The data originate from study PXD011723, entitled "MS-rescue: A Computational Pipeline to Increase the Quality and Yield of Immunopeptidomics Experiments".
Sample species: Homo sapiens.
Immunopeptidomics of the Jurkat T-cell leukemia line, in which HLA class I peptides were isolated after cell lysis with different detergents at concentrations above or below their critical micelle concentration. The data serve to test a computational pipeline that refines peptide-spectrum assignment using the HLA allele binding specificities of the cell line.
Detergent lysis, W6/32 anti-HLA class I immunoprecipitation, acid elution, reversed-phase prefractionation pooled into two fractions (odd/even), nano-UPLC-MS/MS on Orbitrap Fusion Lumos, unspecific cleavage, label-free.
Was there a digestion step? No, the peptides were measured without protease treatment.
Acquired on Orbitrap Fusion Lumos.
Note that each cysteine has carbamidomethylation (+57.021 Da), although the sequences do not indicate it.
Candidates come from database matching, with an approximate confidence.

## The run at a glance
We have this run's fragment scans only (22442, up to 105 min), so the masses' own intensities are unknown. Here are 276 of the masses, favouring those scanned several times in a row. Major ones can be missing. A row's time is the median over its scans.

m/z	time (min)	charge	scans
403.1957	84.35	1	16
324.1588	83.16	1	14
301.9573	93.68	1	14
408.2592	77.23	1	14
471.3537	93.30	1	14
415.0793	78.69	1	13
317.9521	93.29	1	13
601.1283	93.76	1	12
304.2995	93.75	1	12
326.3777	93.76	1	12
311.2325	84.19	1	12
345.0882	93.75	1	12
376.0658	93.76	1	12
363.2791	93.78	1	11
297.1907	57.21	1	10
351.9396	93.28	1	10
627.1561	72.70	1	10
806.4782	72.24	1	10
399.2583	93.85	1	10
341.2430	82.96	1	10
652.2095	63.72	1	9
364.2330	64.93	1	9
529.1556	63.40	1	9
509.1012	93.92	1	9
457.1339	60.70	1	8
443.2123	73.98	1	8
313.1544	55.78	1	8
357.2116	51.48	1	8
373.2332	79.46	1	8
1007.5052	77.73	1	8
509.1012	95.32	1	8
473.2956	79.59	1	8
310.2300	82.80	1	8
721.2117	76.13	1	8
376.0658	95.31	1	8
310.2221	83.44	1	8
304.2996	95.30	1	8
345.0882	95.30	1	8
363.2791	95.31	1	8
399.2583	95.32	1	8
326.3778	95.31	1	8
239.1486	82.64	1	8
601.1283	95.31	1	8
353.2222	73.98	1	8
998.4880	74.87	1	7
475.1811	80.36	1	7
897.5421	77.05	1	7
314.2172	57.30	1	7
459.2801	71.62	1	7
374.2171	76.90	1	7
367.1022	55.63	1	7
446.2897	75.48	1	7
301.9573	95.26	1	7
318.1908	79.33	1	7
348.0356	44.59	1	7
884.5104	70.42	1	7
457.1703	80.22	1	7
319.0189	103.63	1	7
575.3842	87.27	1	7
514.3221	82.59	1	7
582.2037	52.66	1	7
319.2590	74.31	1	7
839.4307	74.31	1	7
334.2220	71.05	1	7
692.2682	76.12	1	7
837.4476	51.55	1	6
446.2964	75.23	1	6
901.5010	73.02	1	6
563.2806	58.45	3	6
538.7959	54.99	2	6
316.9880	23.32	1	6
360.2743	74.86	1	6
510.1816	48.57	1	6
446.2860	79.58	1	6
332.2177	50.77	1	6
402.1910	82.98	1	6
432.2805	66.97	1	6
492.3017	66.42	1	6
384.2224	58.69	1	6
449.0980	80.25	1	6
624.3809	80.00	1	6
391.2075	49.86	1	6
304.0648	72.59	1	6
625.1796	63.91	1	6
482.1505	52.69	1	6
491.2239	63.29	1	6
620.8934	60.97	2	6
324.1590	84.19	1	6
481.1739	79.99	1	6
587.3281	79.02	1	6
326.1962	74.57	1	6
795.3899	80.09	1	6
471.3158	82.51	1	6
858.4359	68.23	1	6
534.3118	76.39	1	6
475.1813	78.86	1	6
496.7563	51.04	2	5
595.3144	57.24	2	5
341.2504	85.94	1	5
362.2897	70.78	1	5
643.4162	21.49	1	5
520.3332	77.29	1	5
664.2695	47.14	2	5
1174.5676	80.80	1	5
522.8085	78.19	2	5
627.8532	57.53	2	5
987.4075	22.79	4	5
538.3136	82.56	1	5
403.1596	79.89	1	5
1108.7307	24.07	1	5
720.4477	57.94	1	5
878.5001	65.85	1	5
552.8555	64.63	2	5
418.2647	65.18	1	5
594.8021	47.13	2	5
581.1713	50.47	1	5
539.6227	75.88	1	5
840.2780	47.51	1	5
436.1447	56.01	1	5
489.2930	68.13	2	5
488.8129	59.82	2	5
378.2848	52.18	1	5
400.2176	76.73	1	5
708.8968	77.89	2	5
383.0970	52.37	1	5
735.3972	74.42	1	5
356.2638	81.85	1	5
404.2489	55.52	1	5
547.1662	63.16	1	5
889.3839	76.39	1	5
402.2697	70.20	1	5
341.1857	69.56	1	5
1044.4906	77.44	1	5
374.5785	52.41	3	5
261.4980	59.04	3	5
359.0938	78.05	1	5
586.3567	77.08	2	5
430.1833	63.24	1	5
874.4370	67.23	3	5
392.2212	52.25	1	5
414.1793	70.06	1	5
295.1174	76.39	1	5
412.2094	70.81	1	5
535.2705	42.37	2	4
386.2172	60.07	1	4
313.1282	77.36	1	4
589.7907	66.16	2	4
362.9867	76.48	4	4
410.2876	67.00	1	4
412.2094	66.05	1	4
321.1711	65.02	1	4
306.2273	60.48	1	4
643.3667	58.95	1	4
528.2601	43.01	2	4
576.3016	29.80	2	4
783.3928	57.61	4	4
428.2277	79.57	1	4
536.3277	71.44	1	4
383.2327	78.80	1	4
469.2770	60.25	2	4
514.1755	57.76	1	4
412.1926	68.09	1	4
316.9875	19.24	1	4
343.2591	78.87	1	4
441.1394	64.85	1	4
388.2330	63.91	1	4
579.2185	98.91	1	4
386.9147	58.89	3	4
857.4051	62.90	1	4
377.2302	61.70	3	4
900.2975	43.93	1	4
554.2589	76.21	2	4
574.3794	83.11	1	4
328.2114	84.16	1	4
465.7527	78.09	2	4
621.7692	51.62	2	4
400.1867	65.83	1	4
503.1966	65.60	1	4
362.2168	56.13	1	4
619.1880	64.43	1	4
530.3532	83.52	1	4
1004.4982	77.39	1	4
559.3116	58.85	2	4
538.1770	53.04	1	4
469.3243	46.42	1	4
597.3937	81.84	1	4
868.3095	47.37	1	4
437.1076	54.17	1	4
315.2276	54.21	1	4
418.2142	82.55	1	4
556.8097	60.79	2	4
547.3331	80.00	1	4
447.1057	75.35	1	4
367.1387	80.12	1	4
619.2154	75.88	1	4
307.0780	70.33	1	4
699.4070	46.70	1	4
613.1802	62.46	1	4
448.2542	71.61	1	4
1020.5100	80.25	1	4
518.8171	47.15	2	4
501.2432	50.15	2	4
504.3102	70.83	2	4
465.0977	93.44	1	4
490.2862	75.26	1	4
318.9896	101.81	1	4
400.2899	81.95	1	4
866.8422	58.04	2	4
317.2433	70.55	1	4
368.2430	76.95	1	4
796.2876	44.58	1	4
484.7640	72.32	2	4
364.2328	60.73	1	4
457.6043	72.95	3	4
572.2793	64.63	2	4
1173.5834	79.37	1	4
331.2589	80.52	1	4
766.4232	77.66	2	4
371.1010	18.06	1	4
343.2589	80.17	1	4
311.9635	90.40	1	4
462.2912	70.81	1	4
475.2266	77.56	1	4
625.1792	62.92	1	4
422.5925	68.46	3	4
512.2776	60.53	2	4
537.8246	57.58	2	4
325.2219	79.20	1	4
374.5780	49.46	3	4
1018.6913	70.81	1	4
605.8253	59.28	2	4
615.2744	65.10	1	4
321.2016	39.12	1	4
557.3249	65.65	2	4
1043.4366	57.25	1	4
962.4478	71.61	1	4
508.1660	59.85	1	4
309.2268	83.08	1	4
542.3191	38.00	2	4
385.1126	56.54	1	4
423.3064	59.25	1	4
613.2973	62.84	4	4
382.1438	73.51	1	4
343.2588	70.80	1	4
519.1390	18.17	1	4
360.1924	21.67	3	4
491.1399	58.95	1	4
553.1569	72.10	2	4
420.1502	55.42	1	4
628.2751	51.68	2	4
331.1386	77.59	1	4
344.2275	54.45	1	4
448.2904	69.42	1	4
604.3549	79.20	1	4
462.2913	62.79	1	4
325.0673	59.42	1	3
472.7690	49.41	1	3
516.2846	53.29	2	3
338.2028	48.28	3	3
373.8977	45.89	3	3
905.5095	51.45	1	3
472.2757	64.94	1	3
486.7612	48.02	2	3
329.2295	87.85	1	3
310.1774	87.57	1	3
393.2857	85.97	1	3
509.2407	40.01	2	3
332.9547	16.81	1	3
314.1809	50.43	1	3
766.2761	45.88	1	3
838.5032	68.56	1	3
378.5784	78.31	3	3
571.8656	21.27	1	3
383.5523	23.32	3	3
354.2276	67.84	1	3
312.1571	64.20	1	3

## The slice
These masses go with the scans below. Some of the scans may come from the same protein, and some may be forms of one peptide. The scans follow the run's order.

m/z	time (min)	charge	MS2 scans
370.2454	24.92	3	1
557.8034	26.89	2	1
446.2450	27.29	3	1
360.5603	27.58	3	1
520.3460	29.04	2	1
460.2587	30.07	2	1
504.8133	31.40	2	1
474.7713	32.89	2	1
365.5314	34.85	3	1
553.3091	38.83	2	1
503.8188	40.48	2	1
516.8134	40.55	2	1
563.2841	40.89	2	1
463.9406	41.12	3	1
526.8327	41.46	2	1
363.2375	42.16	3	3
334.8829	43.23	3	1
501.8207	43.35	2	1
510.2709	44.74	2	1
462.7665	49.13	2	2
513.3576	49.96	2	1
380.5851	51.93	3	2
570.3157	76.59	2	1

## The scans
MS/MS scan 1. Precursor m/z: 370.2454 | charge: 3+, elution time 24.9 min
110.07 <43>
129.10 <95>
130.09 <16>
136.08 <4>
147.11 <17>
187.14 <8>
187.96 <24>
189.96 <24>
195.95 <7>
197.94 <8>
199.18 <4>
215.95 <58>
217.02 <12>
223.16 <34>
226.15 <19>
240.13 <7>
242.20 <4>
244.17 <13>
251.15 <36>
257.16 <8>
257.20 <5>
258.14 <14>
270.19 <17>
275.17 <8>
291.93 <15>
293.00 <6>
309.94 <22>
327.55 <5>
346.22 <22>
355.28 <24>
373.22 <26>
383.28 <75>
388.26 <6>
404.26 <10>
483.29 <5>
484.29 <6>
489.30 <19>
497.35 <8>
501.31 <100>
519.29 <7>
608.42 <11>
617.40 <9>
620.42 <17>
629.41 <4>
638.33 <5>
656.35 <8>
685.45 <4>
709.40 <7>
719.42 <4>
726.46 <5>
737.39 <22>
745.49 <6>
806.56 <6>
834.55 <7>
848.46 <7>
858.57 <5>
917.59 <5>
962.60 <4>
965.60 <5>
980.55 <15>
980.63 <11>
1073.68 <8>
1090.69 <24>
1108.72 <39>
Candidate: HLLKKTLQK [99%]
Interpreted peaks: 129.10 = y1-H2O | 110.07 = H immonium | 1108.72 = p | 251.15 = b2 | 223.16 = a2 | 346.22 = b3-H2O | 489.30 = y4 | 147.11 = y1 | 620.42 = b5 | 130.09 = y1-NH3 | 258.14 = y2-NH3 | 617.40 = y5 | 275.17 = y2 | 257.16 = y2-H2O | 834.55 = b7 | 745.49 = y6 | 388.26 = y3 | 806.56 = a7 | 858.57 = y7 | 962.60 = b8

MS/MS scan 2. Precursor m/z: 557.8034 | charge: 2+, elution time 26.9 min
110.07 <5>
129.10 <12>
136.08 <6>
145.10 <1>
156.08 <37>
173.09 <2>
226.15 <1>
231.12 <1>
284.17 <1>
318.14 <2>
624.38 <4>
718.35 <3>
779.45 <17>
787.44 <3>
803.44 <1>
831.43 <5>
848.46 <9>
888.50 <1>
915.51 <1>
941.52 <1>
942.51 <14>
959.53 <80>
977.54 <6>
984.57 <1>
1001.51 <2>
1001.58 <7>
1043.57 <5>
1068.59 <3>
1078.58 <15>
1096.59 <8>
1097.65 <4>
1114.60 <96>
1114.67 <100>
Candidate: ATYPRELKH [99%]
Interpreted peaks: 1114.60 = p | 959.53 = b8 | 156.08 = y1 | 779.45 = y6 | 942.51 = y7 | 136.08 = Y immonium | 831.43 = b7 | 110.07 = H immonium | 1043.57 = y8 | 624.38 = internal PRELK | 718.35 = b6 | 173.09 = b2 | 318.14 = b3-H2O | 145.10 = a2 | 803.44 = a7 | 941.52 = b8-H2O | 284.17 = y2

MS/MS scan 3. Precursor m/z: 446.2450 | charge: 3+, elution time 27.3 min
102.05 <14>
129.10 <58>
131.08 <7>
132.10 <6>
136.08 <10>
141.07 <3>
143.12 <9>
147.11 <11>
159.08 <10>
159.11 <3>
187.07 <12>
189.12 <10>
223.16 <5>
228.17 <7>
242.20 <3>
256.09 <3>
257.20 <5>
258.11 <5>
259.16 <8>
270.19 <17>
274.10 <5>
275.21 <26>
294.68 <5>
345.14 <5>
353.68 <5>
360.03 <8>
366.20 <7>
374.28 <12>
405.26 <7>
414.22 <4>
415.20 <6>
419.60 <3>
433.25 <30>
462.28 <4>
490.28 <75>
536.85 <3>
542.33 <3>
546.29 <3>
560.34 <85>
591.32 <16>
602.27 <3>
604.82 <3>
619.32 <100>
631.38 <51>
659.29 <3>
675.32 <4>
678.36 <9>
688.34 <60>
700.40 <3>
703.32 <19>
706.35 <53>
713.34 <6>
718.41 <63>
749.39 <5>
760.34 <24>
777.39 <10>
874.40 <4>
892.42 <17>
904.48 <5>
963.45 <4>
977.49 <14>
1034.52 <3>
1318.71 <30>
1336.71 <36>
Candidate: RIYGESADAVKK [99%]
Interpreted peaks: 619.32 = b5 | 560.34 = y5 | 490.28 = b4 | 718.41 = y7 | 688.34 = b6-H2O | 129.10 = y1-H2O | 706.35 = b6 | 631.38 = y6 | 433.25 = b3 | 275.21 = y2 | 892.42 = b8 | 270.19 = b2 | 591.32 = a5 | 102.05 = E immonium | 187.07 = internal GE | 374.28 = y3 | 147.11 = y1 | 159.08 = internal SA | 777.39 = b7 | 136.08 = Y immonium | 678.36 = a6 | 131.08 = internal SA-CO | 228.17 = internal VK | 405.26 = a3 | 749.39 = a7 | 257.20 = y2-H2O | 223.16 = y4++ | 274.10 = internal GES | 345.14 = internal GESA | 353.68 = b6++ | 258.11 = internal ADA | 904.48 = y9 | 462.28 = a4 | 963.45 = b9 | 874.40 = b8-H2O | 542.33 = y5-H2O | 256.09 = internal GES-H2O | 242.20 = a2 | 141.07 = internal SA-H2O | 700.40 = y7-H2O

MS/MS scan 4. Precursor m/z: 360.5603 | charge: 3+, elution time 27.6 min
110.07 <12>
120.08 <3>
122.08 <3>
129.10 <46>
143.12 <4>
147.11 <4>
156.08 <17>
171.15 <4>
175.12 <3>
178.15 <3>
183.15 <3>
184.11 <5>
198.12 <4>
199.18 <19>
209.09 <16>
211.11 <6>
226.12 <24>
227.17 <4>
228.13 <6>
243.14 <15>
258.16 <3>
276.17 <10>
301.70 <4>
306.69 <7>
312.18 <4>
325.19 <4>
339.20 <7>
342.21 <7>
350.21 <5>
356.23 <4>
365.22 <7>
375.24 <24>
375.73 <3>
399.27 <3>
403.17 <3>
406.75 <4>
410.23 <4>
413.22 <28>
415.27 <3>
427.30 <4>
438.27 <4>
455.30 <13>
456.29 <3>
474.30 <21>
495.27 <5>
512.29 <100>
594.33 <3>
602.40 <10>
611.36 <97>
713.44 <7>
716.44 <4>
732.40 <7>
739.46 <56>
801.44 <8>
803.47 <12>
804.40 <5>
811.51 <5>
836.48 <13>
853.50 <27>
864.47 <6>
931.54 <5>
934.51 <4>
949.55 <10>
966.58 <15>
Candidate: ILNKVVTRH [99%]
Interpreted peaks: 512.29 = y4 | 611.36 = y5 | 739.46 = y6 | 413.22 = y3 | 853.50 = y7 | 199.18 = a2 | 156.08 = y1 | 966.58 = y8 | 243.14 = internal NK | 455.30 = internal LNKV | 836.48 = y7-NH3 | 110.07 = H immonium | 949.55 = y8-NH3 | 342.21 = internal NKV | 228.13 = internal LN | 495.27 = y4-NH3 | 227.17 = b2 | 356.23 = internal LNK | 312.18 = y2 | 456.29 = internal VVTR | 258.16 = internal TR | 594.33 = y5-NH3

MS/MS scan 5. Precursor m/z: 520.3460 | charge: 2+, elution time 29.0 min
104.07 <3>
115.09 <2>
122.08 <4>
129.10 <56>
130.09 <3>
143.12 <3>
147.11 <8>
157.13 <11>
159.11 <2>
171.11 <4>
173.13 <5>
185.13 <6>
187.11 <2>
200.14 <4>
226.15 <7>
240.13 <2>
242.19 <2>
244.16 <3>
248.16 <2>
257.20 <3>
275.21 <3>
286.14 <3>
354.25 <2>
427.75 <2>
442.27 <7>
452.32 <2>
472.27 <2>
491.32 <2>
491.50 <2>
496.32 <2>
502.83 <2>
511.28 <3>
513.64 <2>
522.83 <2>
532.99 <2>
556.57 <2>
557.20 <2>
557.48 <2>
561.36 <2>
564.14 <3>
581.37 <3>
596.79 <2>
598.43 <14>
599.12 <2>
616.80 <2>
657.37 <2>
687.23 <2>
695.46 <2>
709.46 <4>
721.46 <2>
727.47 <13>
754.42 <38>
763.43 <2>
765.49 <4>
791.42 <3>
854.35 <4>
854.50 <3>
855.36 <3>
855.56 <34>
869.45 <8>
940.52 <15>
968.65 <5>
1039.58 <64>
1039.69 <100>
Candidate: ALKEPIIKK [99%]
Interpreted peaks: 1039.69 = p | 129.10 = y1-H2O | 855.56 = y7 | 598.43 = y5 | 727.47 = y6 | 157.13 = a2 | 147.11 = y1 | 442.27 = b4 | 185.13 = b2 | 968.65 = y8 | 765.49 = b7 | 709.46 = y6-H2O | 257.20 = y2-H2O | 275.21 = y2 | 130.09 = y1-NH3 | 452.32 = internal PIIK

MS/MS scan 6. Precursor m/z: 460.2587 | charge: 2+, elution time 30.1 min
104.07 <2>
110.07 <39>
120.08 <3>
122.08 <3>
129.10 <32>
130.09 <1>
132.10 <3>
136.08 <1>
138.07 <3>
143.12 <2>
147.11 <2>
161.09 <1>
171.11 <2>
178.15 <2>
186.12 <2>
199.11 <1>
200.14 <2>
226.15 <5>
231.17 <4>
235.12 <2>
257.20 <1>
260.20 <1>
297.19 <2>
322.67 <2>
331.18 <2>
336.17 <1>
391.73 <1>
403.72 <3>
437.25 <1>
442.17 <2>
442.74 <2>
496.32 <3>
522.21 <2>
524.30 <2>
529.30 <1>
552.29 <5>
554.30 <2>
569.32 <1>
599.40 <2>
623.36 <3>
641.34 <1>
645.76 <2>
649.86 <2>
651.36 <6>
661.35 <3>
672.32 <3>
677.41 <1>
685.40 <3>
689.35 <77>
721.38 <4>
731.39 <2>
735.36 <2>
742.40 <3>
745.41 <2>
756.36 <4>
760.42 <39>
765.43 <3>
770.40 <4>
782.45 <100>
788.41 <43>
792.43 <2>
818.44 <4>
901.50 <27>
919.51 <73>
Candidate: HPRSPNVL [99%]
Interpreted peaks: 782.45 = y7 | 689.35 = b6 | 919.51 = p | 788.41 = b7 | 110.07 = H immonium | 760.42 = a7 | 651.36 = internal PRSPNV | 552.29 = internal PRSPN | 770.40 = b7-H2O | 231.17 = y2 | 132.10 = y1 | 765.43 = y7-NH3 | 661.35 = a6 | 685.40 = y6 | 672.32 = b6-NH3 | 235.12 = b2 | 336.17 = b6-H2O++ | 529.30 = y5 | 391.73 = y7++

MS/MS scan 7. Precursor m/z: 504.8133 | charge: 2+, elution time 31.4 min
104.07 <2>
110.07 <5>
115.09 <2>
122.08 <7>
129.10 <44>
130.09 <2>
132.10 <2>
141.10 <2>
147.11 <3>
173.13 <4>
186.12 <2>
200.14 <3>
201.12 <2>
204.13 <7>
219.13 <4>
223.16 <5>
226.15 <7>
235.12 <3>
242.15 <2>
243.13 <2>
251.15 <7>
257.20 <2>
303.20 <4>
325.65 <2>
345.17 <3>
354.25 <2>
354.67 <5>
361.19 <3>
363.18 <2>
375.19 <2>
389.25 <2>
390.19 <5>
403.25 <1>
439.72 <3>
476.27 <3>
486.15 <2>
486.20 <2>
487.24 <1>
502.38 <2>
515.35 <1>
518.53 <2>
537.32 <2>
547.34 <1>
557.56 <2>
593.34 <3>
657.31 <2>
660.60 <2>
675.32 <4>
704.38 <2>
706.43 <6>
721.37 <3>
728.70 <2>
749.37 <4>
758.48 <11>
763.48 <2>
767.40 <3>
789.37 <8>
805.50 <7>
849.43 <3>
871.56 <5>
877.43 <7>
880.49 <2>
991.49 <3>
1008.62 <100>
Candidate: HLKDVIVGK [99%]
Interpreted peaks: 1008.62 = p | 129.10 = y1-H2O | 758.48 = y7 | 251.15 = b2 | 204.13 = y2 | 805.50 = b7 | 706.43 = b6 | 110.07 = H immonium | 871.56 = y8 | 223.16 = a2 | 303.20 = y3 | 147.11 = y1 | 593.34 = b5 | 476.27 = b4-H2O | 186.12 = y2-H2O | 130.09 = y1-NH3 | 403.25 = b7++ | 515.35 = y5

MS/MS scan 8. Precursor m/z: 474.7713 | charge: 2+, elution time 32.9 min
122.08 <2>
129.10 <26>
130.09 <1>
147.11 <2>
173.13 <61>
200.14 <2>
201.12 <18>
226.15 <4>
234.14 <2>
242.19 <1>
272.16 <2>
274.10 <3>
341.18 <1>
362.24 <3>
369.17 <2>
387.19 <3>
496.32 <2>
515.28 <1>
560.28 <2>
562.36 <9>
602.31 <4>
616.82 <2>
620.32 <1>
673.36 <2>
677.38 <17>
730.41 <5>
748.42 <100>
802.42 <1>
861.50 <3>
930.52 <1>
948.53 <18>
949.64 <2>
Candidate: SIADSLKSK [99%]
Interpreted peaks: 748.42 = y7 | 173.13 = a2 | 129.10 = y1-H2O | 201.12 = b2 | 948.53 = p | 677.38 = y6 | 562.36 = y5 | 730.41 = y7-H2O | 861.50 = y8 | 362.24 = y3 | 387.19 = b4 | 274.10 = internal ADS | 234.14 = y2 | 369.17 = b4-H2O | 272.16 = b3 | 147.11 = y1 | 130.09 = y1-NH3 | 802.42 = b8 | 242.19 = internal LK

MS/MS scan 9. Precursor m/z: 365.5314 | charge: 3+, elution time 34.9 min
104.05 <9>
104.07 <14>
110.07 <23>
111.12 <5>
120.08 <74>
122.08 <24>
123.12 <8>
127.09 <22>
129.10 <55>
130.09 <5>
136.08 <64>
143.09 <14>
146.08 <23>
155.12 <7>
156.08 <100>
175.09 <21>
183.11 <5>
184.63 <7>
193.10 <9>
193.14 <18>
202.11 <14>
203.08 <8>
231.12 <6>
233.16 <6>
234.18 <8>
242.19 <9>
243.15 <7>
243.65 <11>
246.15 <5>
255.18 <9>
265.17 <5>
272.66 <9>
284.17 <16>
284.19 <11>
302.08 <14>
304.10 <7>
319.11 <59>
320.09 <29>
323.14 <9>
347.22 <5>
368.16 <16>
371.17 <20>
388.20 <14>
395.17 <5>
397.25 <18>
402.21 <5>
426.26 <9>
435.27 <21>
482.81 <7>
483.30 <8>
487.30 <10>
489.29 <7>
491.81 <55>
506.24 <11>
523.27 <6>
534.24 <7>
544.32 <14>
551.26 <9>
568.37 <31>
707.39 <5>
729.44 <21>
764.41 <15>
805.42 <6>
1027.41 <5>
Candidate: KAMGYFLKH [99%]
Interpreted peaks: 156.08 = y1 | 120.08 = F immonium | 136.08 = Y immonium | 110.07 = H immonium | 371.17 = b4-NH3 | 397.25 = y3 | 284.17 = y2 | 368.16 = internal GYF | 764.41 = y6 | 544.32 = y4 | 388.20 = b4 | 551.26 = b5 | 104.05 = M immonium | 272.66 = y4++ | 534.24 = b5-NH3 | 523.27 = a5 | 183.11 = b2-NH3 | 707.39 = y5

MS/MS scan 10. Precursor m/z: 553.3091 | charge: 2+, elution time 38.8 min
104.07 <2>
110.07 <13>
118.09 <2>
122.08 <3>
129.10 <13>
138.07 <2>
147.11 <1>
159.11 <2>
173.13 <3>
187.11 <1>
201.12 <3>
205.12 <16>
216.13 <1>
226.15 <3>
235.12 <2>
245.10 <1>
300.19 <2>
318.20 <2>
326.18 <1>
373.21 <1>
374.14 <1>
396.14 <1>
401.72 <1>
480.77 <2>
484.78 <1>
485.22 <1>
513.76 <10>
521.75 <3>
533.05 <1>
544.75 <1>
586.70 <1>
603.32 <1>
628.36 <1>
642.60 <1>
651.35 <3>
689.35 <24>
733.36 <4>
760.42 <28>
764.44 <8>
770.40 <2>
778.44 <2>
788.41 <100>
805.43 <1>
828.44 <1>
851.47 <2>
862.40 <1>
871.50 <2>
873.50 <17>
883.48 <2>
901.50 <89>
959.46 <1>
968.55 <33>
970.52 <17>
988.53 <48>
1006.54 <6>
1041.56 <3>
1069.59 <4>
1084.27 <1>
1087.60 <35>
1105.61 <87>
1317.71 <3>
Relative to scan 6, the neutral mass is about 186.10 Da heavier. Recurring here: scan 6's b2, b6 and b7. Shifted by that mass, divided by the ion's charge: that scan's y1 to 318.20 (y3 here), y6 to 871.50 (y8 here), y7 to 968.55 (y9 here), y7++ to 484.78 (y9++ here).
Candidate: HPRSPNVLSV [99%]
Interpreted peaks: 788.41 = b7 | 901.50 = b8 | 1105.61 = p | 988.53 = b9 | 968.55 = y9 | 760.42 = a7 | 689.35 = b6 | 970.52 = b9-H2O | 873.50 = a8 | 205.12 = y2 | 110.07 = H immonium | 651.35 = internal PRSPNV | 173.13 = internal LS-CO | 201.12 = internal LS | 235.12 = b2 | 883.48 = b8-H2O | 318.20 = y3 | 871.50 = y8 | 770.40 = b7-H2O | 118.09 = y1 | 300.19 = y3-H2O | 187.11 = y2-H2O | 373.21 = b3-H2O | 628.36 = y6 | 484.78 = y9++

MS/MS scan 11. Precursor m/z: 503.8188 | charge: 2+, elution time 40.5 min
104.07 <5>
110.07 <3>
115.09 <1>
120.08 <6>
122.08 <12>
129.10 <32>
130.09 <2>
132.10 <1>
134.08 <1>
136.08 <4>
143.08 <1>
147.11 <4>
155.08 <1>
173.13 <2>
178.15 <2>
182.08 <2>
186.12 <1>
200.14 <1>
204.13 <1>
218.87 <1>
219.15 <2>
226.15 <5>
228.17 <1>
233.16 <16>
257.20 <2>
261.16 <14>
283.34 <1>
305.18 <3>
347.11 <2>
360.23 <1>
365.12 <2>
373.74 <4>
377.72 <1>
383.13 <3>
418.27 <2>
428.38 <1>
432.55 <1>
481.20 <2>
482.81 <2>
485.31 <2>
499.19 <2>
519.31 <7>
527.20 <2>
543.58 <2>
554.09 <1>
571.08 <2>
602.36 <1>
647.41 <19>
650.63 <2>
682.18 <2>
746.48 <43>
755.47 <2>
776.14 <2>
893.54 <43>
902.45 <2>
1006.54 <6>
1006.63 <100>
Candidate: IFVKTLTGK [99%]
Interpreted peaks: 1006.63 = p | 893.54 = y8 | 746.48 = y7 | 129.10 = y1-H2O | 647.41 = y6 | 233.16 = a2 | 261.16 = b2 | 519.31 = y5 | 120.08 = F immonium | 373.74 = y7++ | 147.11 = y1 | 305.18 = y3 | 130.09 = y1-NH3 | 418.27 = y4 | 228.17 = internal VK | 360.23 = b3 | 204.13 = y2 | 186.12 = y2-H2O

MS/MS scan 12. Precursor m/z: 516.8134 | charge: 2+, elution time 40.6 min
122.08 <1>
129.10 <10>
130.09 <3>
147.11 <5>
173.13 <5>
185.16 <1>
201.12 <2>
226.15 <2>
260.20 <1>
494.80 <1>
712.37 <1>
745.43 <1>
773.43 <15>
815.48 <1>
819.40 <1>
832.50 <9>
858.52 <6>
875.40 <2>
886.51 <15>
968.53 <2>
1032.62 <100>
Candidate: TVFRTPAIK [90%]
Interpreted peaks: 1032.62 = p | 886.51 = b8 | 773.43 = b7 | 129.10 = y1-H2O | 832.50 = y7 | 858.52 = a8 | 147.11 = y1 | 173.13 = a2 | 130.09 = y1-NH3 | 201.12 = b2 | 260.20 = y2 | 815.48 = y7-NH3 | 745.43 = a7

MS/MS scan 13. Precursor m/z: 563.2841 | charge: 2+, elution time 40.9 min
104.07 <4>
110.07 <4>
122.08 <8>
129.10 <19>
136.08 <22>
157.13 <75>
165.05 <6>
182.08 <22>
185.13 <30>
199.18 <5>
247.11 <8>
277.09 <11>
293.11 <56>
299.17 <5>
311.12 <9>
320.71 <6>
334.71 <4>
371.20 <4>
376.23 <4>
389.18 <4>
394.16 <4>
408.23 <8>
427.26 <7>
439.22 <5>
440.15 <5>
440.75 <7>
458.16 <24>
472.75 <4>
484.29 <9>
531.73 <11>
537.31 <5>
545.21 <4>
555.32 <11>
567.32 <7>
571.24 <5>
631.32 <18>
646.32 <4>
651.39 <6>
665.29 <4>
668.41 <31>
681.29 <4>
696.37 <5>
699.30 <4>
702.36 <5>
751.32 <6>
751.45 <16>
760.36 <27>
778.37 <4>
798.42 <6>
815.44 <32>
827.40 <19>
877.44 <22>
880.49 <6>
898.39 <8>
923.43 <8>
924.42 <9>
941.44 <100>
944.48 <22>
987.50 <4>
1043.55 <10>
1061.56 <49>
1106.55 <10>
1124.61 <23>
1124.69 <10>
Candidate: ALNKQIM(ox)EY [99%]
Interpreted peaks: 941.44 = y7 | 157.13 = a2 | 293.11 = y2-H2O | 815.44 = b7 | 668.41 = b6 | 185.13 = b2 | 458.16 = y3 | 944.48 = b8 | 877.44 = y7-CH4SO | 136.08 = Y immonium | 182.08 = y1 | 827.40 = y6 | 751.45 = b7-CH4SO | 555.32 = b5 | 277.09 = internal M(ox)E | 484.29 = internal LNKQ | 924.42 = y7-NH3 | 311.12 = y2 | 923.43 = y7-H2O | 408.23 = b7++ | 427.26 = b4 | 880.49 = b8-CH4SO | 798.42 = b7-NH3 | 651.39 = b6-NH3 | 299.17 = b3 | 571.24 = y4 | 537.31 = b5-H2O | 440.15 = y3-H2O | 371.20 = internal NKQ | 681.29 = y5-H2O | 394.16 = y3-CH4SO | 334.71 = b6++ | 472.75 = b8++ | 389.18 = internal QIM(ox) | 699.30 = y5

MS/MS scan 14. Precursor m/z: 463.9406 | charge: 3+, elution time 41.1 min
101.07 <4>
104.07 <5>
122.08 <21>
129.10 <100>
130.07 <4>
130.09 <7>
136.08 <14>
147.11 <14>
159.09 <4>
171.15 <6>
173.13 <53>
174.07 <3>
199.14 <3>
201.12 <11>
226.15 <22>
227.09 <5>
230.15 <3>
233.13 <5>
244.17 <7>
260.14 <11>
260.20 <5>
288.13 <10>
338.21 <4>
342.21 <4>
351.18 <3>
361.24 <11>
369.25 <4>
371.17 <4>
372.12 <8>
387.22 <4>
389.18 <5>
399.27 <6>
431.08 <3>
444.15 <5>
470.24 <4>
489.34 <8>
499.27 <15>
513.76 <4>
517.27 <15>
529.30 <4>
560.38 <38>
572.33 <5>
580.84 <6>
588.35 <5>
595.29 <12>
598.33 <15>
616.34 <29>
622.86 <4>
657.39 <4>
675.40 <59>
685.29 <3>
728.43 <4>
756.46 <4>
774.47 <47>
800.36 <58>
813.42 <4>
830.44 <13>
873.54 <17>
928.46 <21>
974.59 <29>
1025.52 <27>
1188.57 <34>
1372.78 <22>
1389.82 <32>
Candidate: KTWTVVDAKTLK [99%]
Interpreted peaks: 129.10 = y1-H2O | 675.40 = y6 | 774.47 = y7 | 560.38 = y5 | 1389.82 = p | 974.59 = y9 | 616.34 = b5 | 873.54 = y8 | 499.27 = b4-H2O | 517.27 = b4 | 598.33 = b5-H2O | 147.11 = y1 | 830.44 = b7 | 361.24 = y3 | 489.34 = y4 | 130.09 = y1-NH3 | 580.84 = y10++ | 572.33 = y10-NH3++ | 260.20 = y2 | 588.35 = a5 | 389.18 = internal TWT | 159.09 = W immonium | 338.21 = y6++ | 657.39 = y6-H2O | 756.46 = y7-H2O | 371.17 = internal TWT-H2O | 813.42 = b7-NH3 | 230.15 = b2

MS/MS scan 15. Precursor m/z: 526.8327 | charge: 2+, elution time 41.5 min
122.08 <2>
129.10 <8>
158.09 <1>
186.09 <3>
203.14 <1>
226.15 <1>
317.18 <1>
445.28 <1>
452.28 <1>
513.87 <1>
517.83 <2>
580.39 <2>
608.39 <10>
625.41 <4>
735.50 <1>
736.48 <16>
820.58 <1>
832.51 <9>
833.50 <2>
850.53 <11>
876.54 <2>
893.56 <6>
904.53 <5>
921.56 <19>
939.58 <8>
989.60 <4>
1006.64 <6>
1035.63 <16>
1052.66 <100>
Candidate: RPQLLKNAL [99%]
Interpreted peaks: 1052.66 = p | 921.56 = b8 | 736.48 = b6 | 850.53 = b7 | 608.39 = b5 | 832.51 = b7-H2O | 893.56 = a8 | 904.53 = b8-NH3 | 517.83 = p-H2O++ | 833.50 = b7-NH3 | 580.39 = a5 | 445.28 = y4 | 452.28 = b8-H2O++ | 317.18 = y3 | 203.14 = y2

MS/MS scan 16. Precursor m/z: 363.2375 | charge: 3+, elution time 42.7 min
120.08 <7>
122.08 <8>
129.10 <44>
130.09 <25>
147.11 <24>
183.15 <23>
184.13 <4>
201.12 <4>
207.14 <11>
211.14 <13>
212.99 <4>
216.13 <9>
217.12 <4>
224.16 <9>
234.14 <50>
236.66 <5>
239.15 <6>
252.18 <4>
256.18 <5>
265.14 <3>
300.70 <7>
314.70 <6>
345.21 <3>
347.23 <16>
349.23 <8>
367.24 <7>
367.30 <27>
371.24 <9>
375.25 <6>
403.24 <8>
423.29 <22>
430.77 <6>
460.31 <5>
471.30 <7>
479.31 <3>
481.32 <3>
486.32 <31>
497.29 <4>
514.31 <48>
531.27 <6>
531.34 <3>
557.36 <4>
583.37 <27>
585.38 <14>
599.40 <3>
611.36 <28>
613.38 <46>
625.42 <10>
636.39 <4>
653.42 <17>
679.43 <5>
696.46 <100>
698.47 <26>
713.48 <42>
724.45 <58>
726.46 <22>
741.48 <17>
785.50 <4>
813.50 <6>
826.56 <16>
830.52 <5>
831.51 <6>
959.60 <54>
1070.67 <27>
Candidate: KVRFPLISK [99%]
Interpreted peaks: 724.45 = b6-NH3 | 959.60 = y8 | 234.14 = y2 | 514.31 = b4-NH3 | 129.10 = y1-H2O | 713.48 = a6 | 611.36 = b5-NH3 | 130.09 = y1-NH3 | 147.11 = y1 | 741.48 = b6 | 347.23 = y3 | 211.14 = b2-NH3 | 371.24 = b6++ | 216.13 = y2-H2O | 403.24 = internal VRF | 367.24 = b3-NH3 | 471.30 = b8++ | 120.08 = F immonium | 430.77 = y7++ | 314.70 = b5++ | 460.31 = y4 | 184.13 = b3-NH3++ | 557.36 = y5 | 217.12 = y2-NH3 | 531.34 = b4

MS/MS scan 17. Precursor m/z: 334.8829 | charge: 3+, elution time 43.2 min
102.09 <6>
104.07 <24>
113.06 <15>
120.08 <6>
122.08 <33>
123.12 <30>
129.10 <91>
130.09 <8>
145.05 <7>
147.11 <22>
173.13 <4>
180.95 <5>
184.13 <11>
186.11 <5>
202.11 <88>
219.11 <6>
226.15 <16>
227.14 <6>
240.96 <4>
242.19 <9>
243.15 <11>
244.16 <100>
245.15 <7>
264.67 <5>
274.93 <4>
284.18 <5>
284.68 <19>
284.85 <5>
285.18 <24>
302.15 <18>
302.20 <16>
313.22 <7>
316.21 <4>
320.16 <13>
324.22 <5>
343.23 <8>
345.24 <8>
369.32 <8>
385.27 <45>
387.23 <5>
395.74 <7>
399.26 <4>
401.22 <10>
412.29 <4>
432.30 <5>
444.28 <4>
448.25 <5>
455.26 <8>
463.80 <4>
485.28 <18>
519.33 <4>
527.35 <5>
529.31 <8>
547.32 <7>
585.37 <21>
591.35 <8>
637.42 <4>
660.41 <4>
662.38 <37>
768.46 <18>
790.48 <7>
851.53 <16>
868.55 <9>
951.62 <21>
Candidate: VLKAFTVPK [99%]
Interpreted peaks: 244.16 = y2 | 129.10 = y1-H2O | 662.38 = y6 | 147.11 = y1 | 302.15 = internal AFT-H2O | 226.15 = y2-H2O | 320.16 = internal AFT | 591.35 = y5 | 343.23 = y3 | 130.09 = y1-NH3 | 790.48 = y7 | 395.74 = y7++ | 313.22 = internal LKA | 120.08 = F immonium | 227.14 = y2-NH3 | 387.23 = y7-NH3++ | 448.25 = internal KAFT | 660.41 = b6 | 444.28 = y4 | 412.29 = b4

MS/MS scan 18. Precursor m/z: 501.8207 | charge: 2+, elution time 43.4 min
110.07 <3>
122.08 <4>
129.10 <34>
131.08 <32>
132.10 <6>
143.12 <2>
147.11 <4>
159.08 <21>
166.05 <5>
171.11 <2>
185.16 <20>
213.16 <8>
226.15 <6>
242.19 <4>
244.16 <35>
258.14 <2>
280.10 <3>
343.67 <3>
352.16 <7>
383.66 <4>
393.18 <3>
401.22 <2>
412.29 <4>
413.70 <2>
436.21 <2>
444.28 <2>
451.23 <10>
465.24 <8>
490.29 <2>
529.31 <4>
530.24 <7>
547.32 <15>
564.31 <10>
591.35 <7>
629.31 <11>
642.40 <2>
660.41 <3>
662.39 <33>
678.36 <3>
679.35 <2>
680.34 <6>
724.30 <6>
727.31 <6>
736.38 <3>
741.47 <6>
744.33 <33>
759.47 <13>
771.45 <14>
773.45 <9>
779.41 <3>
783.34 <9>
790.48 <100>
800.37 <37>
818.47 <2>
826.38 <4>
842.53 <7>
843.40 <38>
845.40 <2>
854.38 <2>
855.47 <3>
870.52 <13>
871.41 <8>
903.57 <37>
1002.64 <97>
Same neutral mass as scan 17, at another charge and at about the same time. Shared peaks include that scan's b4, b6, y1, y2, y4, y5, y6 and y7.
Candidate: VLKAFTVPK [99%]
Interpreted peaks: 790.48 = y7 | 1002.64 = p | 903.57 = y8 | 244.16 = y2 | 129.10 = y1-H2O | 662.39 = y6 | 185.16 = a2 | 759.47 = b7 | 773.45 = y7-NH3 | 213.16 = b2 | 591.35 = y5 | 741.47 = b7-H2O | 226.15 = y2-H2O | 412.29 = b4 | 147.11 = y1 | 660.41 = b6 | 642.40 = b6-H2O | 444.28 = y4
Probable second peptide in the scan: SAVDVHINM(ox) (2+, m/z 501.24): 159.08 = b2 | 166.05 = y1 | 258.14 = b3 | 280.10 = y2 | 393.18 = y3 | 530.24 = y4 | 629.31 = y5 | 744.33 = y6 | 843.40 = y7

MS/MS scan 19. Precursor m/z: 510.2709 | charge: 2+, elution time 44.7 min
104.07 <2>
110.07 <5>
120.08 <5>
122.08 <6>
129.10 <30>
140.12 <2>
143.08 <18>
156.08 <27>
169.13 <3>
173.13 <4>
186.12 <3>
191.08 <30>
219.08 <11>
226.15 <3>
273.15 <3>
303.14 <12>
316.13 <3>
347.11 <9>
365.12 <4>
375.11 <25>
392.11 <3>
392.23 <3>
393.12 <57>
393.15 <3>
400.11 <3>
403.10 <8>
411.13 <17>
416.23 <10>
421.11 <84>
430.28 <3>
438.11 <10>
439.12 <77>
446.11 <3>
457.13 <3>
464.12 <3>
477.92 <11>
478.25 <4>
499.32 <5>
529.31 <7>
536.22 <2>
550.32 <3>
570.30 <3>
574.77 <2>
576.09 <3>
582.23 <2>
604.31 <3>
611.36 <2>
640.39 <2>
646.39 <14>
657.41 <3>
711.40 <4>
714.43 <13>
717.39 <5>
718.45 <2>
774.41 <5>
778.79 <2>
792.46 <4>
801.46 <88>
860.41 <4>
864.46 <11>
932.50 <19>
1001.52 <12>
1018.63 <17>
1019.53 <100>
Candidate: SMSGKILFH [99%]
Interpreted peaks: 1019.53 = p | 801.46 = y7 | 191.08 = a2 | 156.08 = y1 | 932.50 = y8 | 714.43 = y6 | 303.14 = y2 | 219.08 = b2 | 864.46 = b8 | 416.23 = y3 | 529.31 = y4 | 717.39 = b7 | 120.08 = F immonium | 110.07 = H immonium | 604.31 = b6 | 392.23 = y7-H2O++ | 273.15 = internal SGK | 657.41 = y5 | 640.39 = y5-NH3

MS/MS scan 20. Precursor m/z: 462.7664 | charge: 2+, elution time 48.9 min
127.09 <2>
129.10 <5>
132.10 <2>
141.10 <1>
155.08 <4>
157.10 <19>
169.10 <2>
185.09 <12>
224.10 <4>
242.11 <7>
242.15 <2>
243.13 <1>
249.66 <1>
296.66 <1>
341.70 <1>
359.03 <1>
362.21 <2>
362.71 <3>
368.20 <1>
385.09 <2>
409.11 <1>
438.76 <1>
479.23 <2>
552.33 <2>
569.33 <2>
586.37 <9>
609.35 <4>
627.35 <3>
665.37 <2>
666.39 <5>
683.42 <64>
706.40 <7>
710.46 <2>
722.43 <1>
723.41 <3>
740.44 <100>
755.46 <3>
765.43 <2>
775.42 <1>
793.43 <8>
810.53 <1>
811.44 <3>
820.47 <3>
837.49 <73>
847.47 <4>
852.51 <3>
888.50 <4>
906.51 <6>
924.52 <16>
Candidate: SPGPGRLQL [99%]
Interpreted peaks: 740.44 = y7 | 837.49 = y8 | 683.42 = y6 | 157.10 = a2 | 924.52 = p | 185.09 = b2 | 586.37 = y5 | 793.43 = b8 | 242.11 = b3 | 666.39 = y6-NH3 | 155.08 = internal PG | 224.10 = b3-H2O | 820.47 = y8-NH3 | 723.41 = y7-NH3 | 127.09 = internal PG-CO | 362.21 = y7-NH3++ | 132.10 = y1 | 242.15 = y2-H2O | 665.37 = b7 | 765.43 = a8 | 775.42 = b8-H2O | 368.20 = internal GPGR | 243.13 = y2-NH3

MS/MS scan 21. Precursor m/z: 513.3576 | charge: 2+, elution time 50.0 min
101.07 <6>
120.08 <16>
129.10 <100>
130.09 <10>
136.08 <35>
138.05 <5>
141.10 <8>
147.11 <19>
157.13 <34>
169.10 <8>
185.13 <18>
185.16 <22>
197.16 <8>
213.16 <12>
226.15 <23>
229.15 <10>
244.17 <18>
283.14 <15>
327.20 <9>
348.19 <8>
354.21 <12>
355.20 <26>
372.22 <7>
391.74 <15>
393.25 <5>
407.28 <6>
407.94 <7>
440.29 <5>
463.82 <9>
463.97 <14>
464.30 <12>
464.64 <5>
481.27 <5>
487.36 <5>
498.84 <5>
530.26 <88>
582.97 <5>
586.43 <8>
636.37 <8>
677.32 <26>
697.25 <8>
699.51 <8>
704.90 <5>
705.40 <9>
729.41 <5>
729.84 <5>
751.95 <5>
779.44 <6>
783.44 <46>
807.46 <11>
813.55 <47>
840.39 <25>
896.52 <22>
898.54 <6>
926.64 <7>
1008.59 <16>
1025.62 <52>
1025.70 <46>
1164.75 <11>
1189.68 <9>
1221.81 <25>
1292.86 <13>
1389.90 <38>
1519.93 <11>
Candidate: VLNLVIVKK [99%]
Interpreted peaks: 129.10 = y1-H2O | 813.55 = y7 | 1025.70 = p | 185.16 = a2 | 147.11 = y1 | 213.16 = b2 | 130.09 = y1-NH3 | 327.20 = b3 | 463.82 = y8++ | 586.43 = y5 | 699.51 = y6 | 926.64 = y8 | 407.28 = y7++ | 440.29 = b4 | 487.36 = y4

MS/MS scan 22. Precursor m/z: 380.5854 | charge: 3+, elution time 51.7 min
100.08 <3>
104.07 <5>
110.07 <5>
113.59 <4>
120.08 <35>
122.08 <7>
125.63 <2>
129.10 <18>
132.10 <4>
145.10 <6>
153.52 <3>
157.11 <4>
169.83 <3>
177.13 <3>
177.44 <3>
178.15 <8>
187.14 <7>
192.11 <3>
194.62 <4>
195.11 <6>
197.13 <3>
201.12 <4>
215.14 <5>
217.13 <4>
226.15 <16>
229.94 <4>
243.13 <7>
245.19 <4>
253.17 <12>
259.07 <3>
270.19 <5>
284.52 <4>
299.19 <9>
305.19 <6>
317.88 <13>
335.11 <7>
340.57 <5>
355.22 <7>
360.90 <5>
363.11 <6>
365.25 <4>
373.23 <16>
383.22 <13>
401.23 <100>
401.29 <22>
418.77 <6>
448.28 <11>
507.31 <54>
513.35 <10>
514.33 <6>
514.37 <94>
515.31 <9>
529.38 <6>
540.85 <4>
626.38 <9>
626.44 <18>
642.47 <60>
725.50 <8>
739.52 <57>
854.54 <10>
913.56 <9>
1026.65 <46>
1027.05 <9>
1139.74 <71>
Candidate: RPFPKLRIL [99%]
Interpreted peaks: 401.23 = b3 | 514.37 = y4 | 1139.74 = p | 642.47 = y5 | 739.52 = y6 | 120.08 = F immonium | 401.29 = y3 | 373.23 = a3 | 226.15 = internal PK | 383.22 = b3-H2O | 448.28 = b7++ | 626.38 = b5 | 270.19 = internal LR | 245.19 = y2 | 132.10 = y1 | 192.11 = b3-H2O++

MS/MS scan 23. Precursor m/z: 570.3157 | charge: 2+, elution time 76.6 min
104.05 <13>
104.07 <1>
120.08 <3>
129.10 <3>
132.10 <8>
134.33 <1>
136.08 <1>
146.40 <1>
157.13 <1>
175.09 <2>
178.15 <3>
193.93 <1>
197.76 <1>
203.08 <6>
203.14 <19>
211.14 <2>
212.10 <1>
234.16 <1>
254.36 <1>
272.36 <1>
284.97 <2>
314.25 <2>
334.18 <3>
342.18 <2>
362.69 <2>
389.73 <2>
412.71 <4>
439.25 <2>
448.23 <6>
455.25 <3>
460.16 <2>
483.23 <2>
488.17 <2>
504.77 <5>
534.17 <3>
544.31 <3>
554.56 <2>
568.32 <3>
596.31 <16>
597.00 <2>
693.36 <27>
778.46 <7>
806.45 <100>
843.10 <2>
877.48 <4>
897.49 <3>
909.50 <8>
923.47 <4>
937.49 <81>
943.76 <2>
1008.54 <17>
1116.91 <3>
Candidate: NPRDLPLMAL [99%]
Interpreted peaks: 806.45 = b7 | 937.49 = b8 | 693.36 = b6 | 203.14 = y2 | 596.31 = b5 | 104.05 = M immonium | 132.10 = y1 | 909.50 = a8 | 778.46 = a7 | 203.08 = internal MA | 504.77 = b9++ | 334.18 = y3 | 544.31 = y5 | 568.32 = a5 | 211.14 = internal LP | 483.23 = b4 | 175.09 = internal MA-CO | 342.18 = internal PLM | 212.10 = b2

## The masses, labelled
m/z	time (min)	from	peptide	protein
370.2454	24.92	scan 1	HLLKKTLQK	HP1BP3
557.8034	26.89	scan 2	ATYPRELKH	DDX31
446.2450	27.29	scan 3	RIYGESADAVKK	FXR1
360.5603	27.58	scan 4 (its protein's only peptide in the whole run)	ILNKVVTRH	CAPNS1 (rests on one peptide)
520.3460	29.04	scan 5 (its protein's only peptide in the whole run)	ALKEPIIKK	MCCC2 (rests on one peptide)
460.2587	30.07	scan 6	HPRSPNVL	HIF1A
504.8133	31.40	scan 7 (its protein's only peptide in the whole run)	HLKDVIVGK	VPS26A (or a close relative) (rests on one peptide)
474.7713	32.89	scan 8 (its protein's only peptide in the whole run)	SIADSLKSK	ALG10 (or a close relative) (rests on one peptide)
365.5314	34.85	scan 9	KAMGYFLKH	LRBA
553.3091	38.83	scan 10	HPRSPNVLSV	HIF1A
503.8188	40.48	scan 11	IFVKTLTGK	UBA52 (or a close relative)
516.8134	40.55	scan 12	TVFRTPAIK	MYB
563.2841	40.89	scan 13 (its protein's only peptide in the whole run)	ALNKQIM(ox)EY	RBFA (rests on one peptide)
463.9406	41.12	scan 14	KTWTVVDAKTLK	XRCC5
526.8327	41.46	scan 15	RPQLLKNAL	HP1BP3
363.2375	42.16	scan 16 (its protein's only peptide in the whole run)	KVRFPLISK	KLHL7 (rests on one peptide)
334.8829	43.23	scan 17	VLKAFTVPK	MYB
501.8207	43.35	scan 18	VLKAFTVPK	MYB
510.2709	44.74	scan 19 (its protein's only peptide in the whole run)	SMSGKILFH	ALG14 (rests on one peptide)
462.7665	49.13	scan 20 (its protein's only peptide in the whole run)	SPGPGRLQL	CD1E (or a close relative) (rests on one peptide)
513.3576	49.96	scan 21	VLNLVIVKK	RPS6
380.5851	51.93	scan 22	RPFPKLRIL	TYMS
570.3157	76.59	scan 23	NPRDLPLMAL	TYMS

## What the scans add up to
- Scans 1 and 15: 2 peptides of Heterochromatin protein 1-binding protein 3 (HP1BP3, Q5SSJ5). These scans cover residues 297-305 and 382-390 of its 553 residues.
- Scans 6 and 10: 2 peptides of Hypoxia-inducible factor 1-alpha (HIF1A, Q16665). These scans cover residues 684-693 of its 826 residues.
- Scans 12, 17 and 18: 2 peptides of Transcriptional activator Myb (MYB, P10242). These scans cover residues 448-456 and 585-593 of its 640 residues.
- Scans 22 and 23: 2 peptides of Thymidylate synthase (TYMS, P04818). These scans cover residues 183-192 and 274-282 of its 313 residues.